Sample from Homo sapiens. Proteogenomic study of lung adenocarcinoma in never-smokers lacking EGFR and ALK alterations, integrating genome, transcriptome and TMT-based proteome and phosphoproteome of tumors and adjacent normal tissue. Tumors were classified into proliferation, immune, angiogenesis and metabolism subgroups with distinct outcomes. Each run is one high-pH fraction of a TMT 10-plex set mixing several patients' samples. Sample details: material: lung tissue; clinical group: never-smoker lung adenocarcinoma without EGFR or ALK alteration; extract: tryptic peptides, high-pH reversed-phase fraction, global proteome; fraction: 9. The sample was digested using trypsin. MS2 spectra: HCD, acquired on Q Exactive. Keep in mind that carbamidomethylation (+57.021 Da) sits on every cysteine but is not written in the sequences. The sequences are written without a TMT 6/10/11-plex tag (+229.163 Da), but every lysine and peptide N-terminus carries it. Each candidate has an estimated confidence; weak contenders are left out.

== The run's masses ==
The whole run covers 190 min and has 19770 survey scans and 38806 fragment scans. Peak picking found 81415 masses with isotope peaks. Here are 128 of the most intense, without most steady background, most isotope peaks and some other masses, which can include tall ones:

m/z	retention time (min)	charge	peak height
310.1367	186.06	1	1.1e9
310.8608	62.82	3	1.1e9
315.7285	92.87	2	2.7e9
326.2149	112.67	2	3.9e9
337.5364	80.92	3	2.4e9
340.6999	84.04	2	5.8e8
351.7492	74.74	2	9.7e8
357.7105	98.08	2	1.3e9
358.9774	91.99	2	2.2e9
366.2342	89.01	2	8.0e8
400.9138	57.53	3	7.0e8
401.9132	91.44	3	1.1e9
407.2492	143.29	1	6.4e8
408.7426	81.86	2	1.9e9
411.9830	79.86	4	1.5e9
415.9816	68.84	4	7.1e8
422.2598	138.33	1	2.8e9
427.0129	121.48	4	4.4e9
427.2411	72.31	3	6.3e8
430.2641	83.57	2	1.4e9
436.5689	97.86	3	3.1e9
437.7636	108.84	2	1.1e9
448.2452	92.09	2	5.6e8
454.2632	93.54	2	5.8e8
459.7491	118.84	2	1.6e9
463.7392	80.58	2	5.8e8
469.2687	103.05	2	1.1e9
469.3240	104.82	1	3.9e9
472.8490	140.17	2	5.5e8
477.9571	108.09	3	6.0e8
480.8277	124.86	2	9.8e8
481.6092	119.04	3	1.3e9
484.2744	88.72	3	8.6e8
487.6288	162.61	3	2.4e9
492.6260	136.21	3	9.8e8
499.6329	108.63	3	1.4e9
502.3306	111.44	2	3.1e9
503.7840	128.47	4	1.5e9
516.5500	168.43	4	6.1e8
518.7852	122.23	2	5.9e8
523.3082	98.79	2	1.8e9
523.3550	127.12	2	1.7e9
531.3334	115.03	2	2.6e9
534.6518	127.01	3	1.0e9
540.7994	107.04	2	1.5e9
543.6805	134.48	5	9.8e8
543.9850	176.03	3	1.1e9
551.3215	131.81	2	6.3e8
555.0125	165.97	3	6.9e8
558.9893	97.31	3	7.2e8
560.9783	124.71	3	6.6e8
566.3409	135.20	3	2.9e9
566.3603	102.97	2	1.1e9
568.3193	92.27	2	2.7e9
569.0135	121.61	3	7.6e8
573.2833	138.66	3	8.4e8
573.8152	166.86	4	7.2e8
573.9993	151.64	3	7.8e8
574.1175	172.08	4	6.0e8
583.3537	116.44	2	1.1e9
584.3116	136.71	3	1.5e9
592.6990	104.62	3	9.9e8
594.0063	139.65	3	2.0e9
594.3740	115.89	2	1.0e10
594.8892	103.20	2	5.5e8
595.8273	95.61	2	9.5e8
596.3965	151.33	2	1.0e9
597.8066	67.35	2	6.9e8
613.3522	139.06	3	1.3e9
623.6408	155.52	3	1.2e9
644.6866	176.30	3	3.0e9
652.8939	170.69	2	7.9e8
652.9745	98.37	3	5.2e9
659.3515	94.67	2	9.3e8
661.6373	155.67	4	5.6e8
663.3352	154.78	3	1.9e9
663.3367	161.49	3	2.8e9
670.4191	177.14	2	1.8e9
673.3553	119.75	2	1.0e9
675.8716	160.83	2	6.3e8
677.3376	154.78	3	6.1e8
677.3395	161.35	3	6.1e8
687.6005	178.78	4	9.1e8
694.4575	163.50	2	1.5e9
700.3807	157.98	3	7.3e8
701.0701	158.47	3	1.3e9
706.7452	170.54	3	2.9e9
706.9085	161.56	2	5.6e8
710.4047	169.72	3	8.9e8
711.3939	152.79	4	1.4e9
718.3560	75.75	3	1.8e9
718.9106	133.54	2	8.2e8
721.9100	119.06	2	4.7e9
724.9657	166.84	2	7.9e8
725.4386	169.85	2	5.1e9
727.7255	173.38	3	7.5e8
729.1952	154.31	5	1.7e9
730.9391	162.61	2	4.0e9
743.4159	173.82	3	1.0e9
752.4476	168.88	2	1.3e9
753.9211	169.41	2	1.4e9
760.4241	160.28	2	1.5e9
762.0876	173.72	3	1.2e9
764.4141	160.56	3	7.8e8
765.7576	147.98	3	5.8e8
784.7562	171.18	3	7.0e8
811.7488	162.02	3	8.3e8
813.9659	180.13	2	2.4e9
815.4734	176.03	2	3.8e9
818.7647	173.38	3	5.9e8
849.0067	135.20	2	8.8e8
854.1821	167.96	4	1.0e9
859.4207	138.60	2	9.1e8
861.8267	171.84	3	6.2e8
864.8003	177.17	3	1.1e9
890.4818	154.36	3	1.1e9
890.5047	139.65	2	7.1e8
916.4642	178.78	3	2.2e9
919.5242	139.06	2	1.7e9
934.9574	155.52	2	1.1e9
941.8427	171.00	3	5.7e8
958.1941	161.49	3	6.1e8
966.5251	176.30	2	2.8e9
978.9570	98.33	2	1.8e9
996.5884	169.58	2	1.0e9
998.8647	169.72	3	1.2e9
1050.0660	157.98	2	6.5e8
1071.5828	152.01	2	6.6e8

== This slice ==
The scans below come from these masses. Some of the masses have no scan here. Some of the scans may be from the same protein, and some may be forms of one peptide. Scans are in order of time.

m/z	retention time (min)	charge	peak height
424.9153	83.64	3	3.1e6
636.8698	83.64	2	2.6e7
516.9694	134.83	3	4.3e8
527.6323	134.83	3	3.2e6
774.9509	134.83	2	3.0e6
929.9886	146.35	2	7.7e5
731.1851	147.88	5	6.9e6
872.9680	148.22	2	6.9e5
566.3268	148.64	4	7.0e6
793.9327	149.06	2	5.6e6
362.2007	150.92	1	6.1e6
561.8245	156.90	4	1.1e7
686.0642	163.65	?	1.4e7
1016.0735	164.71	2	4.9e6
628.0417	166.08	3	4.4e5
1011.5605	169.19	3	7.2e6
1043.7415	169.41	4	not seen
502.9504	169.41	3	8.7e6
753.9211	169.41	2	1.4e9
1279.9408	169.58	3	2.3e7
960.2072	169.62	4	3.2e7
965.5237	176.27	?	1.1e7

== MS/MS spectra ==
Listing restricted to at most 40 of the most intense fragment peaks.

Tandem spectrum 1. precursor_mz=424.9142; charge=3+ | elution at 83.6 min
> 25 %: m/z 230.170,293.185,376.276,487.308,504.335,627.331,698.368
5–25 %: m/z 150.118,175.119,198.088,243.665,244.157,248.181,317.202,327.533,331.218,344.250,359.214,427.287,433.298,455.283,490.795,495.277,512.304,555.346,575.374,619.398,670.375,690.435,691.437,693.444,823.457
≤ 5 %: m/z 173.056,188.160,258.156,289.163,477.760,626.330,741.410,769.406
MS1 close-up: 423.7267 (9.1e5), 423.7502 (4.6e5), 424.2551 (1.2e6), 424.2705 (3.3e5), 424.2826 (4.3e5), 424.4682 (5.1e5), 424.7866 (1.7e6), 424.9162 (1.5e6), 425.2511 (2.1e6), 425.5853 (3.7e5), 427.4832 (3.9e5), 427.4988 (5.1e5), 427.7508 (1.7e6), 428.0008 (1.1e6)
Interpretation: PQGDAAQK 99%
Peaks accounted for: y1 (376.276) | y2 (504.335) | y3 (575.374) | b2 (455.283) | b3 (512.304) | b4 (627.331) | b5 (698.368) | b6 (769.406) | y2-NH3 (487.308) | y2-NH3 2+ (244.157) | b3-NH3 (495.277) | a2 (427.287) | a5 (670.375) | a6 (741.410) | int GD (173.056) | intact tag (230.170)

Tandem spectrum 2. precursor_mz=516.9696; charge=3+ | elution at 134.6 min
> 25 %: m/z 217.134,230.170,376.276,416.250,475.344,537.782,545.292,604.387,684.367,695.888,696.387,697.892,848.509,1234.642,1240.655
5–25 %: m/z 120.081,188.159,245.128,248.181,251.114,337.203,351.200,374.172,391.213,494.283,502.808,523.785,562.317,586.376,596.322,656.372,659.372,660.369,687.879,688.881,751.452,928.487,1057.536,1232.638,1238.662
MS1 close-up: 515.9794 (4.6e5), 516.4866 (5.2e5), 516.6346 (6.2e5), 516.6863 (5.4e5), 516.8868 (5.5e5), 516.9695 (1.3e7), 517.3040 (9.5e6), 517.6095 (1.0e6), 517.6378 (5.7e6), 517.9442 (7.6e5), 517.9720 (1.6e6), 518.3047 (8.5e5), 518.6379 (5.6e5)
Interpretation: WERPFEVK 99%
Peaks accounted for: y1 (376.276) | y2 (475.344) | y3 (604.387) | y4 (751.452) | y5 (848.509) | y6 2+ (502.808) | b1 (416.250) | b2 (545.292) | b3 2+ (351.200) | b6 2+ (537.782) | y3-H2O (586.376) | b3-NH3 (684.367) | b4-NH3 2+ (391.213) | b5-NH3 (928.487) | b6-NH3 (1057.536) | int PF-CO (217.134) | int PF (245.128) | int PFE (374.172) | imm(F) (120.081) | intact tag (230.170)

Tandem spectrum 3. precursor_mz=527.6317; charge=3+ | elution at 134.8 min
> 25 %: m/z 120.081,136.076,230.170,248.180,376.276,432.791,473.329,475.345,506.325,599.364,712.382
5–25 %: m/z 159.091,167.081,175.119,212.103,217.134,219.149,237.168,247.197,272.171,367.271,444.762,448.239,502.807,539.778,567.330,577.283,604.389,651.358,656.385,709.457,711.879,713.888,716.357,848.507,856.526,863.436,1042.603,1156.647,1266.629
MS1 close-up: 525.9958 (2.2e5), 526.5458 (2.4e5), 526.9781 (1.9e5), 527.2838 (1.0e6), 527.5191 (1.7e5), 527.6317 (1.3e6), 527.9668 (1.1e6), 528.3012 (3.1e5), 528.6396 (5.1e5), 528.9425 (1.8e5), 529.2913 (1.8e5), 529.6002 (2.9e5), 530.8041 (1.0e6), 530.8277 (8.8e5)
Against scan 2, this peptide measures about 31.99 Da heavier. Shared peaks include scan 2's y1, y2, y3, y5 and y6 2+. Shifted by that mass: scan 2's b1 to 448.239, b2 to 577.283.
Interpretation: W(diox)ERPFEVK 90%
Peaks accounted for: y1 (376.276) | y2 (475.345) | y3 (604.389) | y5 (848.507) | y6 2+ (502.807) | y7 2+ (567.330) | b1 (448.239) | b2 (577.283) | b3-NH3 (716.357) | imm(F) (120.081) | imm(W) (159.091) | intact tag (230.170)

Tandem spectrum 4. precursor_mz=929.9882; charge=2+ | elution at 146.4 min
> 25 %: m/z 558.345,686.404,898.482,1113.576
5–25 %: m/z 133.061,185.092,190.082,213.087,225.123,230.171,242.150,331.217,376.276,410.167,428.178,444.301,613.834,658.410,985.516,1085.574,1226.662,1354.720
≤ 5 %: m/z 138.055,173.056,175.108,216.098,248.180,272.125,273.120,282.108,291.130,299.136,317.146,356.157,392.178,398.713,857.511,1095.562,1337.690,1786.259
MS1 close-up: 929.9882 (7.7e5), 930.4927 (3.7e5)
Interpretation: TLNQPDSQLQLTTGN 99%
Peaks accounted for: y1 (133.061) | y2 (190.082) | y3 (291.130) | y4 (392.178) | b1 (331.217) | b2 (444.301) | b3 (558.345) | b4 (686.404) | b6 (898.482) | b7 (985.516) | b8 (1113.576) | b9 (1226.662) | b10 (1354.720) | y2-NH3 (173.056) | y3-H2O (273.120) | b8-H2O (1095.562) | b10-NH3 (1337.690) | a4 (658.410) | a8 (1085.574) | int PD-CO (185.092) | int PD (213.087) | int SQ (216.098) | int QL (242.150) | int QPDS (428.178) | intact tag (230.171)

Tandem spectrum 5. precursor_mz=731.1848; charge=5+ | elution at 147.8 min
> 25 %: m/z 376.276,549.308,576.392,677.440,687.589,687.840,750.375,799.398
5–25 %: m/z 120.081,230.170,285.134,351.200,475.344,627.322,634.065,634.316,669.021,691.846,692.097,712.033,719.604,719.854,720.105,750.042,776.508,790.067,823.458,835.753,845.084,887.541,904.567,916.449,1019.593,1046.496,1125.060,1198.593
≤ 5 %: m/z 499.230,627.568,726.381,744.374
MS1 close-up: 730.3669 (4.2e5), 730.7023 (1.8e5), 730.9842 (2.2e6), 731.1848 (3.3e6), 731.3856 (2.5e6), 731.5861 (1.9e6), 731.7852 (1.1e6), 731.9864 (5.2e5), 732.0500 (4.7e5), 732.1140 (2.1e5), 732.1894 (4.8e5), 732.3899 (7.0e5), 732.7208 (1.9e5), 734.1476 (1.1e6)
Interpretation: WERPFEVKDTEEEDFHVDQVTTVK as its M+1 isotope 99%
Peaks accounted for: y1 (376.276) | y2 (475.344) | y3 (576.392) | y4 (677.440) | y5 (776.508) | y6 (904.567) | y7 (1019.593) | b3 2+ (351.200) | b9 2+ (823.458) | b9 3+ (549.308) | b12 3+ (669.021) | b13 3+ (712.033) | b14 2+ (1125.060) | b14 3+ (750.375) | b15 2+ (1198.593) | b15 3+ (799.398) | b16 3+ (845.084) | b18 3+ (916.449) | y6-NH3 (887.541) | int FH (285.134) | int DFHV (499.230) | imm(F) (120.081) | intact tag (230.170)

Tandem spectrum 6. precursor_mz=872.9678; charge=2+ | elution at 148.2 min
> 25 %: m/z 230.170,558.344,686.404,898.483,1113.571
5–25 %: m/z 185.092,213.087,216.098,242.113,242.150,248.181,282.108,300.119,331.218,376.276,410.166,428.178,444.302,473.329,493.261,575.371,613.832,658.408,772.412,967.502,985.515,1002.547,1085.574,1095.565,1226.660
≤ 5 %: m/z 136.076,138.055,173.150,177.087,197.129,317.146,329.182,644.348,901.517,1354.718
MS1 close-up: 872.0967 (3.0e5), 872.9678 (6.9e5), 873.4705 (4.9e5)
Against scan 4, the neutral mass is about 114.04 Da lighter. Shared peaks include that scan's b2, b3, b4, b6, b7, b8, b9 and b10. Moved by the same mass: scan 4's y3 to 177.087 (y2 here).
Interpretation: TLNQPDSQLQLTTG 99%
Peaks accounted for: y2 (177.087) | b1 (331.218) | b2 (444.302) | b3 (558.344) | b4 (686.404) | b6 (898.483) | b7 (985.515) | b8 (1113.571) | b9 (1226.660) | b10 (1354.718) | b7-H2O (967.502) | b8-H2O (1095.565) | a4 (658.408) | a8 (1085.574) | int PD-CO (185.092) | int PD (213.087) | int SQ (216.098) | int QL (242.150) | int PDS-H2O (282.108) | int PDS (300.119) | int SQL (329.182) | int QPDS (428.178) | intact tag (230.170)

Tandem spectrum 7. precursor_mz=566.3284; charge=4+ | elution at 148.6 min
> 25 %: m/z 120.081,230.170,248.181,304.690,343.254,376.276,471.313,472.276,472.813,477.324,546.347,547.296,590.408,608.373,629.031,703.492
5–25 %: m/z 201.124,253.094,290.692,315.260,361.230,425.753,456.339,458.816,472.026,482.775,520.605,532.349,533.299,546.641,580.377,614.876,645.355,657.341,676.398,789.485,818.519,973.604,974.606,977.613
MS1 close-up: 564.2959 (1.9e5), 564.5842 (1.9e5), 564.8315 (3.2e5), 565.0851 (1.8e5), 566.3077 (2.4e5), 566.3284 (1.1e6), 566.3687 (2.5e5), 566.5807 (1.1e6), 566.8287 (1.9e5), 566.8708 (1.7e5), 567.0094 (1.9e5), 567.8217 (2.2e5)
Interpretation: LQHLENELTHDIITK 99%
Peaks accounted for: y1 (376.276) | y2 (477.324) | y3 (590.408) | y4 (703.492) | y5 (818.519) | b1 (343.254) | b2 (471.313) | b3 (608.373) | b3 2+ (304.690) | b4 2+ (361.230) | b5 2+ (425.753) | b6 2+ (482.775) | b7 2+ (547.296) | b11 3+ (520.605) | b9-H2O 2+ (645.355) | a1 (315.260) | a3 (580.377) | int HD (253.094) | intact tag (230.170)

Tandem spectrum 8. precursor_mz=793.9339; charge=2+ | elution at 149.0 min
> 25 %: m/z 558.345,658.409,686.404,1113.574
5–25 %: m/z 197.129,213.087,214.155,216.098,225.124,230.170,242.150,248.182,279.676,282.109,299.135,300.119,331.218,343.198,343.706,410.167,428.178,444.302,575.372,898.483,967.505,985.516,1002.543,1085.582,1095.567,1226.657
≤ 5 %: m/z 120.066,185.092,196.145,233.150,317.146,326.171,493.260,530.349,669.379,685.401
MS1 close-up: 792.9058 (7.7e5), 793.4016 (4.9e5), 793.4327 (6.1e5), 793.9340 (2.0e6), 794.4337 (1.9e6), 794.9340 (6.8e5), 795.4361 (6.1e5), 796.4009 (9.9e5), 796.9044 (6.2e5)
Against scan 6, the neutral mass is about 158.07 Da lighter. Shared peaks include scan 6's b1, b2, b3, b4, b6, b7, b8 and b9.
Interpretation: TLNQPDSQLQLT 99%
Peaks accounted for: y1 (120.066) | y2 (233.150) | b1 (331.218) | b2 (444.302) | b3 (558.345) | b4 (686.404) | b6 (898.483) | b7 (985.516) | b8 (1113.574) | b9 (1226.657) | y3-H2O (343.198) | b4-NH3 (669.379) | b7-H2O (967.505) | b8-H2O (1095.567) | a3 (530.349) | a4 (658.409) | a8 (1085.582) | int PD-CO (185.092) | int PD (213.087) | int QL-CO (214.155) | int SQ (216.098) | int QL (242.150) | int PDS-H2O (282.109) | int PDS (300.119) | int QPDS (428.178) | intact tag (230.170)

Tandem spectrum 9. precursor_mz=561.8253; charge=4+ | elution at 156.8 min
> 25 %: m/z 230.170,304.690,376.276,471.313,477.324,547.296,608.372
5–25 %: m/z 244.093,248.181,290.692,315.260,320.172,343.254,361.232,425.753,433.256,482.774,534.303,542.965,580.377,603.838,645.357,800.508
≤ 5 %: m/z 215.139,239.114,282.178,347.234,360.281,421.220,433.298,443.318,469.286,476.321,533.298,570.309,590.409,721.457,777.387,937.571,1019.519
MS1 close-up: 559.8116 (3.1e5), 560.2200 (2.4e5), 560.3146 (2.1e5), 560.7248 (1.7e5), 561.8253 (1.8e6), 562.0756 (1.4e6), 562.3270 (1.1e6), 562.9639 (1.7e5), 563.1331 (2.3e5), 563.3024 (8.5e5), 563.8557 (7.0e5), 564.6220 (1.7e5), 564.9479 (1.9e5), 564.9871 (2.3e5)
Relative to scan 7, the neutral mass is about 18.01 Da lighter. Shared peaks include that scan's b3 2+, b4 2+, b5 2+, b6 2+, b7 2+, y1, y2 and y3. Moved by the same mass: that scan's y5 to 800.508.
Interpretation: LQHLENELTHD(-h2o)IITK 85% / something else 15%
Peaks accounted for: y1 (376.276) | y2 (477.324) | y3 (590.409) | y5 (800.508) | y6 (937.571) | y6 2+ (469.286) | b1 (343.254) | b2 (471.313) | b3 (608.372) | b3 2+ (304.690) | b4 (721.457) | b4 2+ (361.232) | b5 2+ (425.753) | b6 2+ (482.774) | b7 2+ (547.296) | b8 2+ (603.838) | b9-H2O 2+ (645.357) | a1 (315.260) | a2 (443.318) | a3 (580.377) | int LT (215.139) | int TH (239.114) | int EN (244.093) | intact tag (230.170)

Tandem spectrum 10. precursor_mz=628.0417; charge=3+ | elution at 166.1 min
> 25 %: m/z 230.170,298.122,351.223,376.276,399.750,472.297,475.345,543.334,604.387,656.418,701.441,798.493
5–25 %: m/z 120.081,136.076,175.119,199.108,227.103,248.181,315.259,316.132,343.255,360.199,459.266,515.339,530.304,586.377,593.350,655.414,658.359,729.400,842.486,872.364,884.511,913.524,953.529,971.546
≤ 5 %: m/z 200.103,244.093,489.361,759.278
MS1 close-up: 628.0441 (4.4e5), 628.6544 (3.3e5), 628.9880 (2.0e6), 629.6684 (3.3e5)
Interpretation: LEAIPMSIPPEVK 99%
Peaks accounted for: y1 (376.276) | y2 (475.345) | y3 (604.387) | y4 (701.441) | y4 2+ (351.223) | y5 (798.493) | y5 2+ (399.750) | b1 (343.255) | b2 (472.297) | b3 (543.334) | b4 (656.418) | b6 (884.511) | b7 (971.546) | y3-H2O (586.377) | b7-H2O (953.529) | a1 (315.259) | a3 (515.339) | int PE-CO (199.108) | int PE (227.103) | int PMS-H2O (298.122) | int PMS (316.132) | intact tag (230.170)

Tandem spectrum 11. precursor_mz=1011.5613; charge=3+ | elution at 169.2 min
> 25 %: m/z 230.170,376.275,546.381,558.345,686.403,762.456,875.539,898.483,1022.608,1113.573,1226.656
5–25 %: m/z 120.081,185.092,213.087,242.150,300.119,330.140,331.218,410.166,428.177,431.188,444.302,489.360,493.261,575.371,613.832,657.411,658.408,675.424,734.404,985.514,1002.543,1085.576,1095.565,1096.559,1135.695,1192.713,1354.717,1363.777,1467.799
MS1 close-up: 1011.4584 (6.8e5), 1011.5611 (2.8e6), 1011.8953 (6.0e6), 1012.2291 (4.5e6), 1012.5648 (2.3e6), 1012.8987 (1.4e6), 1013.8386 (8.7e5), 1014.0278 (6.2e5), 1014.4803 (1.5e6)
Compared with scan 4, this peptide measures about 1173.70 Da heavier. The peaks in common include scan 4's b2, b3, b4, b6, b7, b8, b9 and b10. Moved by the same mass: scan 4's y2 to 1363.777 (y11 here).
Interpretation: TLNQPDSQLQLTTGNGLFLSEGLK 99%
Peaks accounted for: y1 (376.275) | y2 (489.360) | y3 (546.381) | y4 (675.424) | y5 (762.456) | y6 (875.539) | y7 (1022.608) | y8 (1135.695) | y9 (1192.713) | y11 (1363.777) | b1 (331.218) | b2 (444.302) | b3 (558.345) | b4 (686.403) | b6 (898.483) | b7 (985.514) | b8 (1113.573) | b9 (1226.656) | b10 (1354.717) | b11 (1467.799) | y4-H2O (657.411) | b8-H2O (1095.565) | a4 (658.408) | a8 (1085.576) | int PD-CO (185.092) | int PD (213.087) | int QL (242.150) | int PDS (300.119) | int TGNG (330.140) | int QPDS (428.177) | imm(F) (120.081) | intact tag (230.170)

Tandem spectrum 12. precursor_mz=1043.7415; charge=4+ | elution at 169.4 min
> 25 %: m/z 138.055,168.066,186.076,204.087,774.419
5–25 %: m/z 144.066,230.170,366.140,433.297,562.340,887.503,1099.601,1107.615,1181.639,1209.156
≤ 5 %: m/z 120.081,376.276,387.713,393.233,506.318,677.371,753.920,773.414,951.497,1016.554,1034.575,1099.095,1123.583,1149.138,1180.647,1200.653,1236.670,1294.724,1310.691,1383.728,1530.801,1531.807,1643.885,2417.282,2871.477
Interpretation: YLGNATAIFFLPDEGK carrying about 1956 Da of N-glycan of unsettled composition, taking the precursor as the M+2 isotope peak 90%
Peaks accounted for: y1 (376.276) | y2 (433.297) | y3 (562.340) | y5 (774.419) | y5 2+ (387.713) | y6 (887.503) | y7 (1034.575) | y8 (1181.639) | y9 (1294.724) | b1 (393.233) | b2 (506.318) | b9 (1180.647) | b8-NH3 (1016.554) | b10-NH3 (1310.691) | oxonium HexNAc fragment (138.055) | oxonium HexNAc fragment (144.066) | oxonium HexNAc-2H2O (168.066) | oxonium HexNAc-H2O (186.076) | oxonium HexNAc (204.087) | oxonium HexHexNAc (366.140) | Y0 2+ (1107.615) | Y1 2+ (1209.156) | Y2+Fuc 2+ (1383.728) | Y1 (2417.282) | imm(F) (120.081) | intact tag (230.170)

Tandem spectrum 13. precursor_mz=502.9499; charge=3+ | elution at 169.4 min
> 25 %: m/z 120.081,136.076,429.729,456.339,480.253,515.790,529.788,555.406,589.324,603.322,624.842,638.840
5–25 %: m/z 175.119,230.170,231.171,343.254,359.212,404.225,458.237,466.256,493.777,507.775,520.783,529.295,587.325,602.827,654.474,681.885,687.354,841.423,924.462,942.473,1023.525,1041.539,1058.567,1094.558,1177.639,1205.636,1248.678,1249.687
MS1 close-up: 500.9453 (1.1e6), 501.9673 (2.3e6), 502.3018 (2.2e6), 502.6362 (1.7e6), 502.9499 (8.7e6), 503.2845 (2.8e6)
Interpretation: ELDRDTVFALV 99%
Peaks accounted for: y2 (231.171) | b1 (359.212) | b3 (587.325) | b5 2+ (429.729) | b6 2+ (480.253) | b7 (1058.567) | b7 2+ (529.788) | b8 (1205.636) | b8 2+ (603.322) | b9 2+ (638.840) | b5-NH3 (841.423) | b6-NH3 (942.473) | b7-NH3 (1041.539) | b7-H2O 2+ (520.783) | a8 (1177.639) | imm(F) (120.081) | intact tag (230.170)

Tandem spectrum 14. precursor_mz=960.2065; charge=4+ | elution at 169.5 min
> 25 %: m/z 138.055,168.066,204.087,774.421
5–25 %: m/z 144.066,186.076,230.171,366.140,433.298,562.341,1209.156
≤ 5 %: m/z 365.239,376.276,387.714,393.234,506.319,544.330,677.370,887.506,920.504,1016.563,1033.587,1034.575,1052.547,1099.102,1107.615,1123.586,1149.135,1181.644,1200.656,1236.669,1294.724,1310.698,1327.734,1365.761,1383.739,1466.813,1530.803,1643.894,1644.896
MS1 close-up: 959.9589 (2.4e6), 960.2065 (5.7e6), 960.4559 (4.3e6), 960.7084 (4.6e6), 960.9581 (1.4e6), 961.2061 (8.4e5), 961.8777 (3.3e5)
Interpretation: YLGN(HexNAc4Hex5)ATAIFFLPDEGK as its M+1 isotope 90%
Peaks accounted for: y1 (376.276) | y2 (433.298) | y3 (562.341) | y5 (774.421) | y5 2+ (387.714) | y6 (887.506) | y7 (1034.575) | y8 (1181.644) | y9 (1294.724) | y10 (1365.761) | y11 (1466.813) | b1 (393.234) | b2 (506.319) | b7 (920.504) | b8 (1033.587) | b10 (1327.734) | y3-H2O (544.330) | b8-NH3 (1016.563) | b10-NH3 (1310.698) | a1 (365.239) | oxonium HexNAc fragment (138.055) | oxonium HexNAc fragment (144.066) | oxonium HexNAc-2H2O (168.066) | oxonium HexNAc-H2O (186.076) | oxonium HexNAc (204.087) | oxonium HexHexNAc (366.140) | Y0 2+ (1107.615) | Y1 2+ (1209.156) | intact tag (230.171)

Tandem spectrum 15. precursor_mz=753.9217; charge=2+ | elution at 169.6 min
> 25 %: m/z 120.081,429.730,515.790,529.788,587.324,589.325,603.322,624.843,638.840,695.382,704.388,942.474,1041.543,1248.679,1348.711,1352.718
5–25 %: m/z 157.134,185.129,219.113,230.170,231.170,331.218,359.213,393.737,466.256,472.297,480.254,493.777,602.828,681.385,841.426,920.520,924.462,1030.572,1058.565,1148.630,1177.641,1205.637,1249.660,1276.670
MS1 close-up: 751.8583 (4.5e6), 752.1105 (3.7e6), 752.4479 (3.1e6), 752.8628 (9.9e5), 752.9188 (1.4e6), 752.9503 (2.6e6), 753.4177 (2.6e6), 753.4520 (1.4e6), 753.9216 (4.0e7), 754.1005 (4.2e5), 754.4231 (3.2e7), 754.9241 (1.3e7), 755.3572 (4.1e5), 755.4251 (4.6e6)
The same neutral mass as scan 13, in a different charge state and at about the same time. The peaks in common include that scan's b5 2+, b6 2+, b7, b7 2+, b8, b8 2+, b9 2+ and y2.
Interpretation: ELDRDTVFALV 99%
Peaks accounted for: y2 (231.170) | y8 (920.520) | y10 (1148.630) | b1 (359.213) | b2 (472.297) | b3 (587.324) | b5 2+ (429.730) | b6 2+ (480.254) | b7 (1058.565) | b7 2+ (529.788) | b8 (1205.637) | b8 2+ (603.322) | b9 (1276.670) | b9 2+ (638.840) | b10 2+ (695.382) | b5-NH3 (841.426) | b6-NH3 (942.474) | b7-NH3 (1041.543) | a1 (331.218) | a7 (1030.572) | a8 (1177.641) | a9 (1248.679) | int AL-CO (157.134) | int AL (185.129) | int FA (219.113) | imm(F) (120.081) | intact tag (230.170)

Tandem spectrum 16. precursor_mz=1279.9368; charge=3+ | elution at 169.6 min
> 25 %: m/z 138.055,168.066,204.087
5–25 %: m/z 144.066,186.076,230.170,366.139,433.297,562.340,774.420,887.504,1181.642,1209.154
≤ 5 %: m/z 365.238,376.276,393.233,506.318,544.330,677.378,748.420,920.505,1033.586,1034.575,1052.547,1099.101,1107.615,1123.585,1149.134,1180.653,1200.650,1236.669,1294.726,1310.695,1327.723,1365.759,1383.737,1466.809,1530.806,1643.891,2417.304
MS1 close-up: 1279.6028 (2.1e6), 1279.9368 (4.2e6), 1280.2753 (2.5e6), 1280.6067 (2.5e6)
Interpretation: YLGN(HexNAc4Hex5)ATAIFFLPDEGK as its M+1 isotope 90%
Peaks accounted for: y1 (376.276) | y2 (433.297) | y3 (562.340) | y5 (774.420) | y6 (887.504) | y7 (1034.575) | y8 (1181.642) | y9 (1294.726) | y10 (1365.759) | y11 (1466.809) | b1 (393.233) | b2 (506.318) | b4 (677.378) | b5 (748.420) | b7 (920.505) | b8 (1033.586) | b9 (1180.653) | b10 (1327.723) | y3-H2O (544.330) | b10-NH3 (1310.695) | a1 (365.238) | oxonium HexNAc fragment (138.055) | oxonium HexNAc fragment (144.066) | oxonium HexNAc-2H2O (168.066) | oxonium HexNAc-H2O (186.076) | oxonium HexNAc (204.087) | oxonium HexHexNAc (366.139) | Y0 2+ (1107.615) | Y1 2+ (1209.154) | Y1 (2417.304) | intact tag (230.170)

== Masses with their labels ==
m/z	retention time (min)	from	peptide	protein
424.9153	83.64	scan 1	PQGDAAQK	SERPINA1
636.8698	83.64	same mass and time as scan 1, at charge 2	PQGDAAQK	SERPINA1
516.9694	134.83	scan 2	WERPFEVK	SERPINA1
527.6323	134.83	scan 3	W(diox)ERPFEVK	SERPINA1
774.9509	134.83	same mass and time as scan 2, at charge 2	WERPFEVK	SERPINA1
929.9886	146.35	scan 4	TLNQPDSQLQLTTGN	SERPINA1
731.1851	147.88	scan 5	WERPFEVKDTEEEDFHVDQVTTVK as its M+1 isotope	SERPINA1
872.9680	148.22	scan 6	TLNQPDSQLQLTTG	SERPINA1
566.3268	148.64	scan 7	LQHLENELTHDIITK	SERPINA1
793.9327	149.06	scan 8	TLNQPDSQLQLT	SERPINA1
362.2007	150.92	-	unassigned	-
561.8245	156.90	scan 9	LQHLENELTHD(-h2o)IITK	SERPINA1
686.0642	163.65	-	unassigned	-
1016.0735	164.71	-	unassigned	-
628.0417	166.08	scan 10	LEAIPMSIPPEVK	SERPINA1
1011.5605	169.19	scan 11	TLNQPDSQLQLTTGNGLFLSEGLK	SERPINA1
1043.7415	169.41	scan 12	YLGNATAIFFLPDEGK with an N-glycan of about 1956 Da, composition not settled, taking the precursor as the M+2 isotope peak	SERPINA1
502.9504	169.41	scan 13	ELDRDTVFALV	SERPINA1
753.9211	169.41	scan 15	ELDRDTVFALV	SERPINA1
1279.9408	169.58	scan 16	YLGN(HexNAc4Hex5)ATAIFFLPDEGK as its M+1 isotope	SERPINA1
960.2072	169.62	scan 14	YLGN(HexNAc4Hex5)ATAIFFLPDEGK as its M+1 isotope	SERPINA1
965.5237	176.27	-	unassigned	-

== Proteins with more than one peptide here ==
- Scans 1, 2, 3, 4, 5, 6, 7, 8, 9, 10, 11, 12, 13, 14, 15 and 16: 11 peptides of Alpha-1-antitrypsin (SERPINA1, P01009). These scans cover residues 27-34, 126-149, 199-209, 218-241, 268-298 and 377-389 of its 418 residues.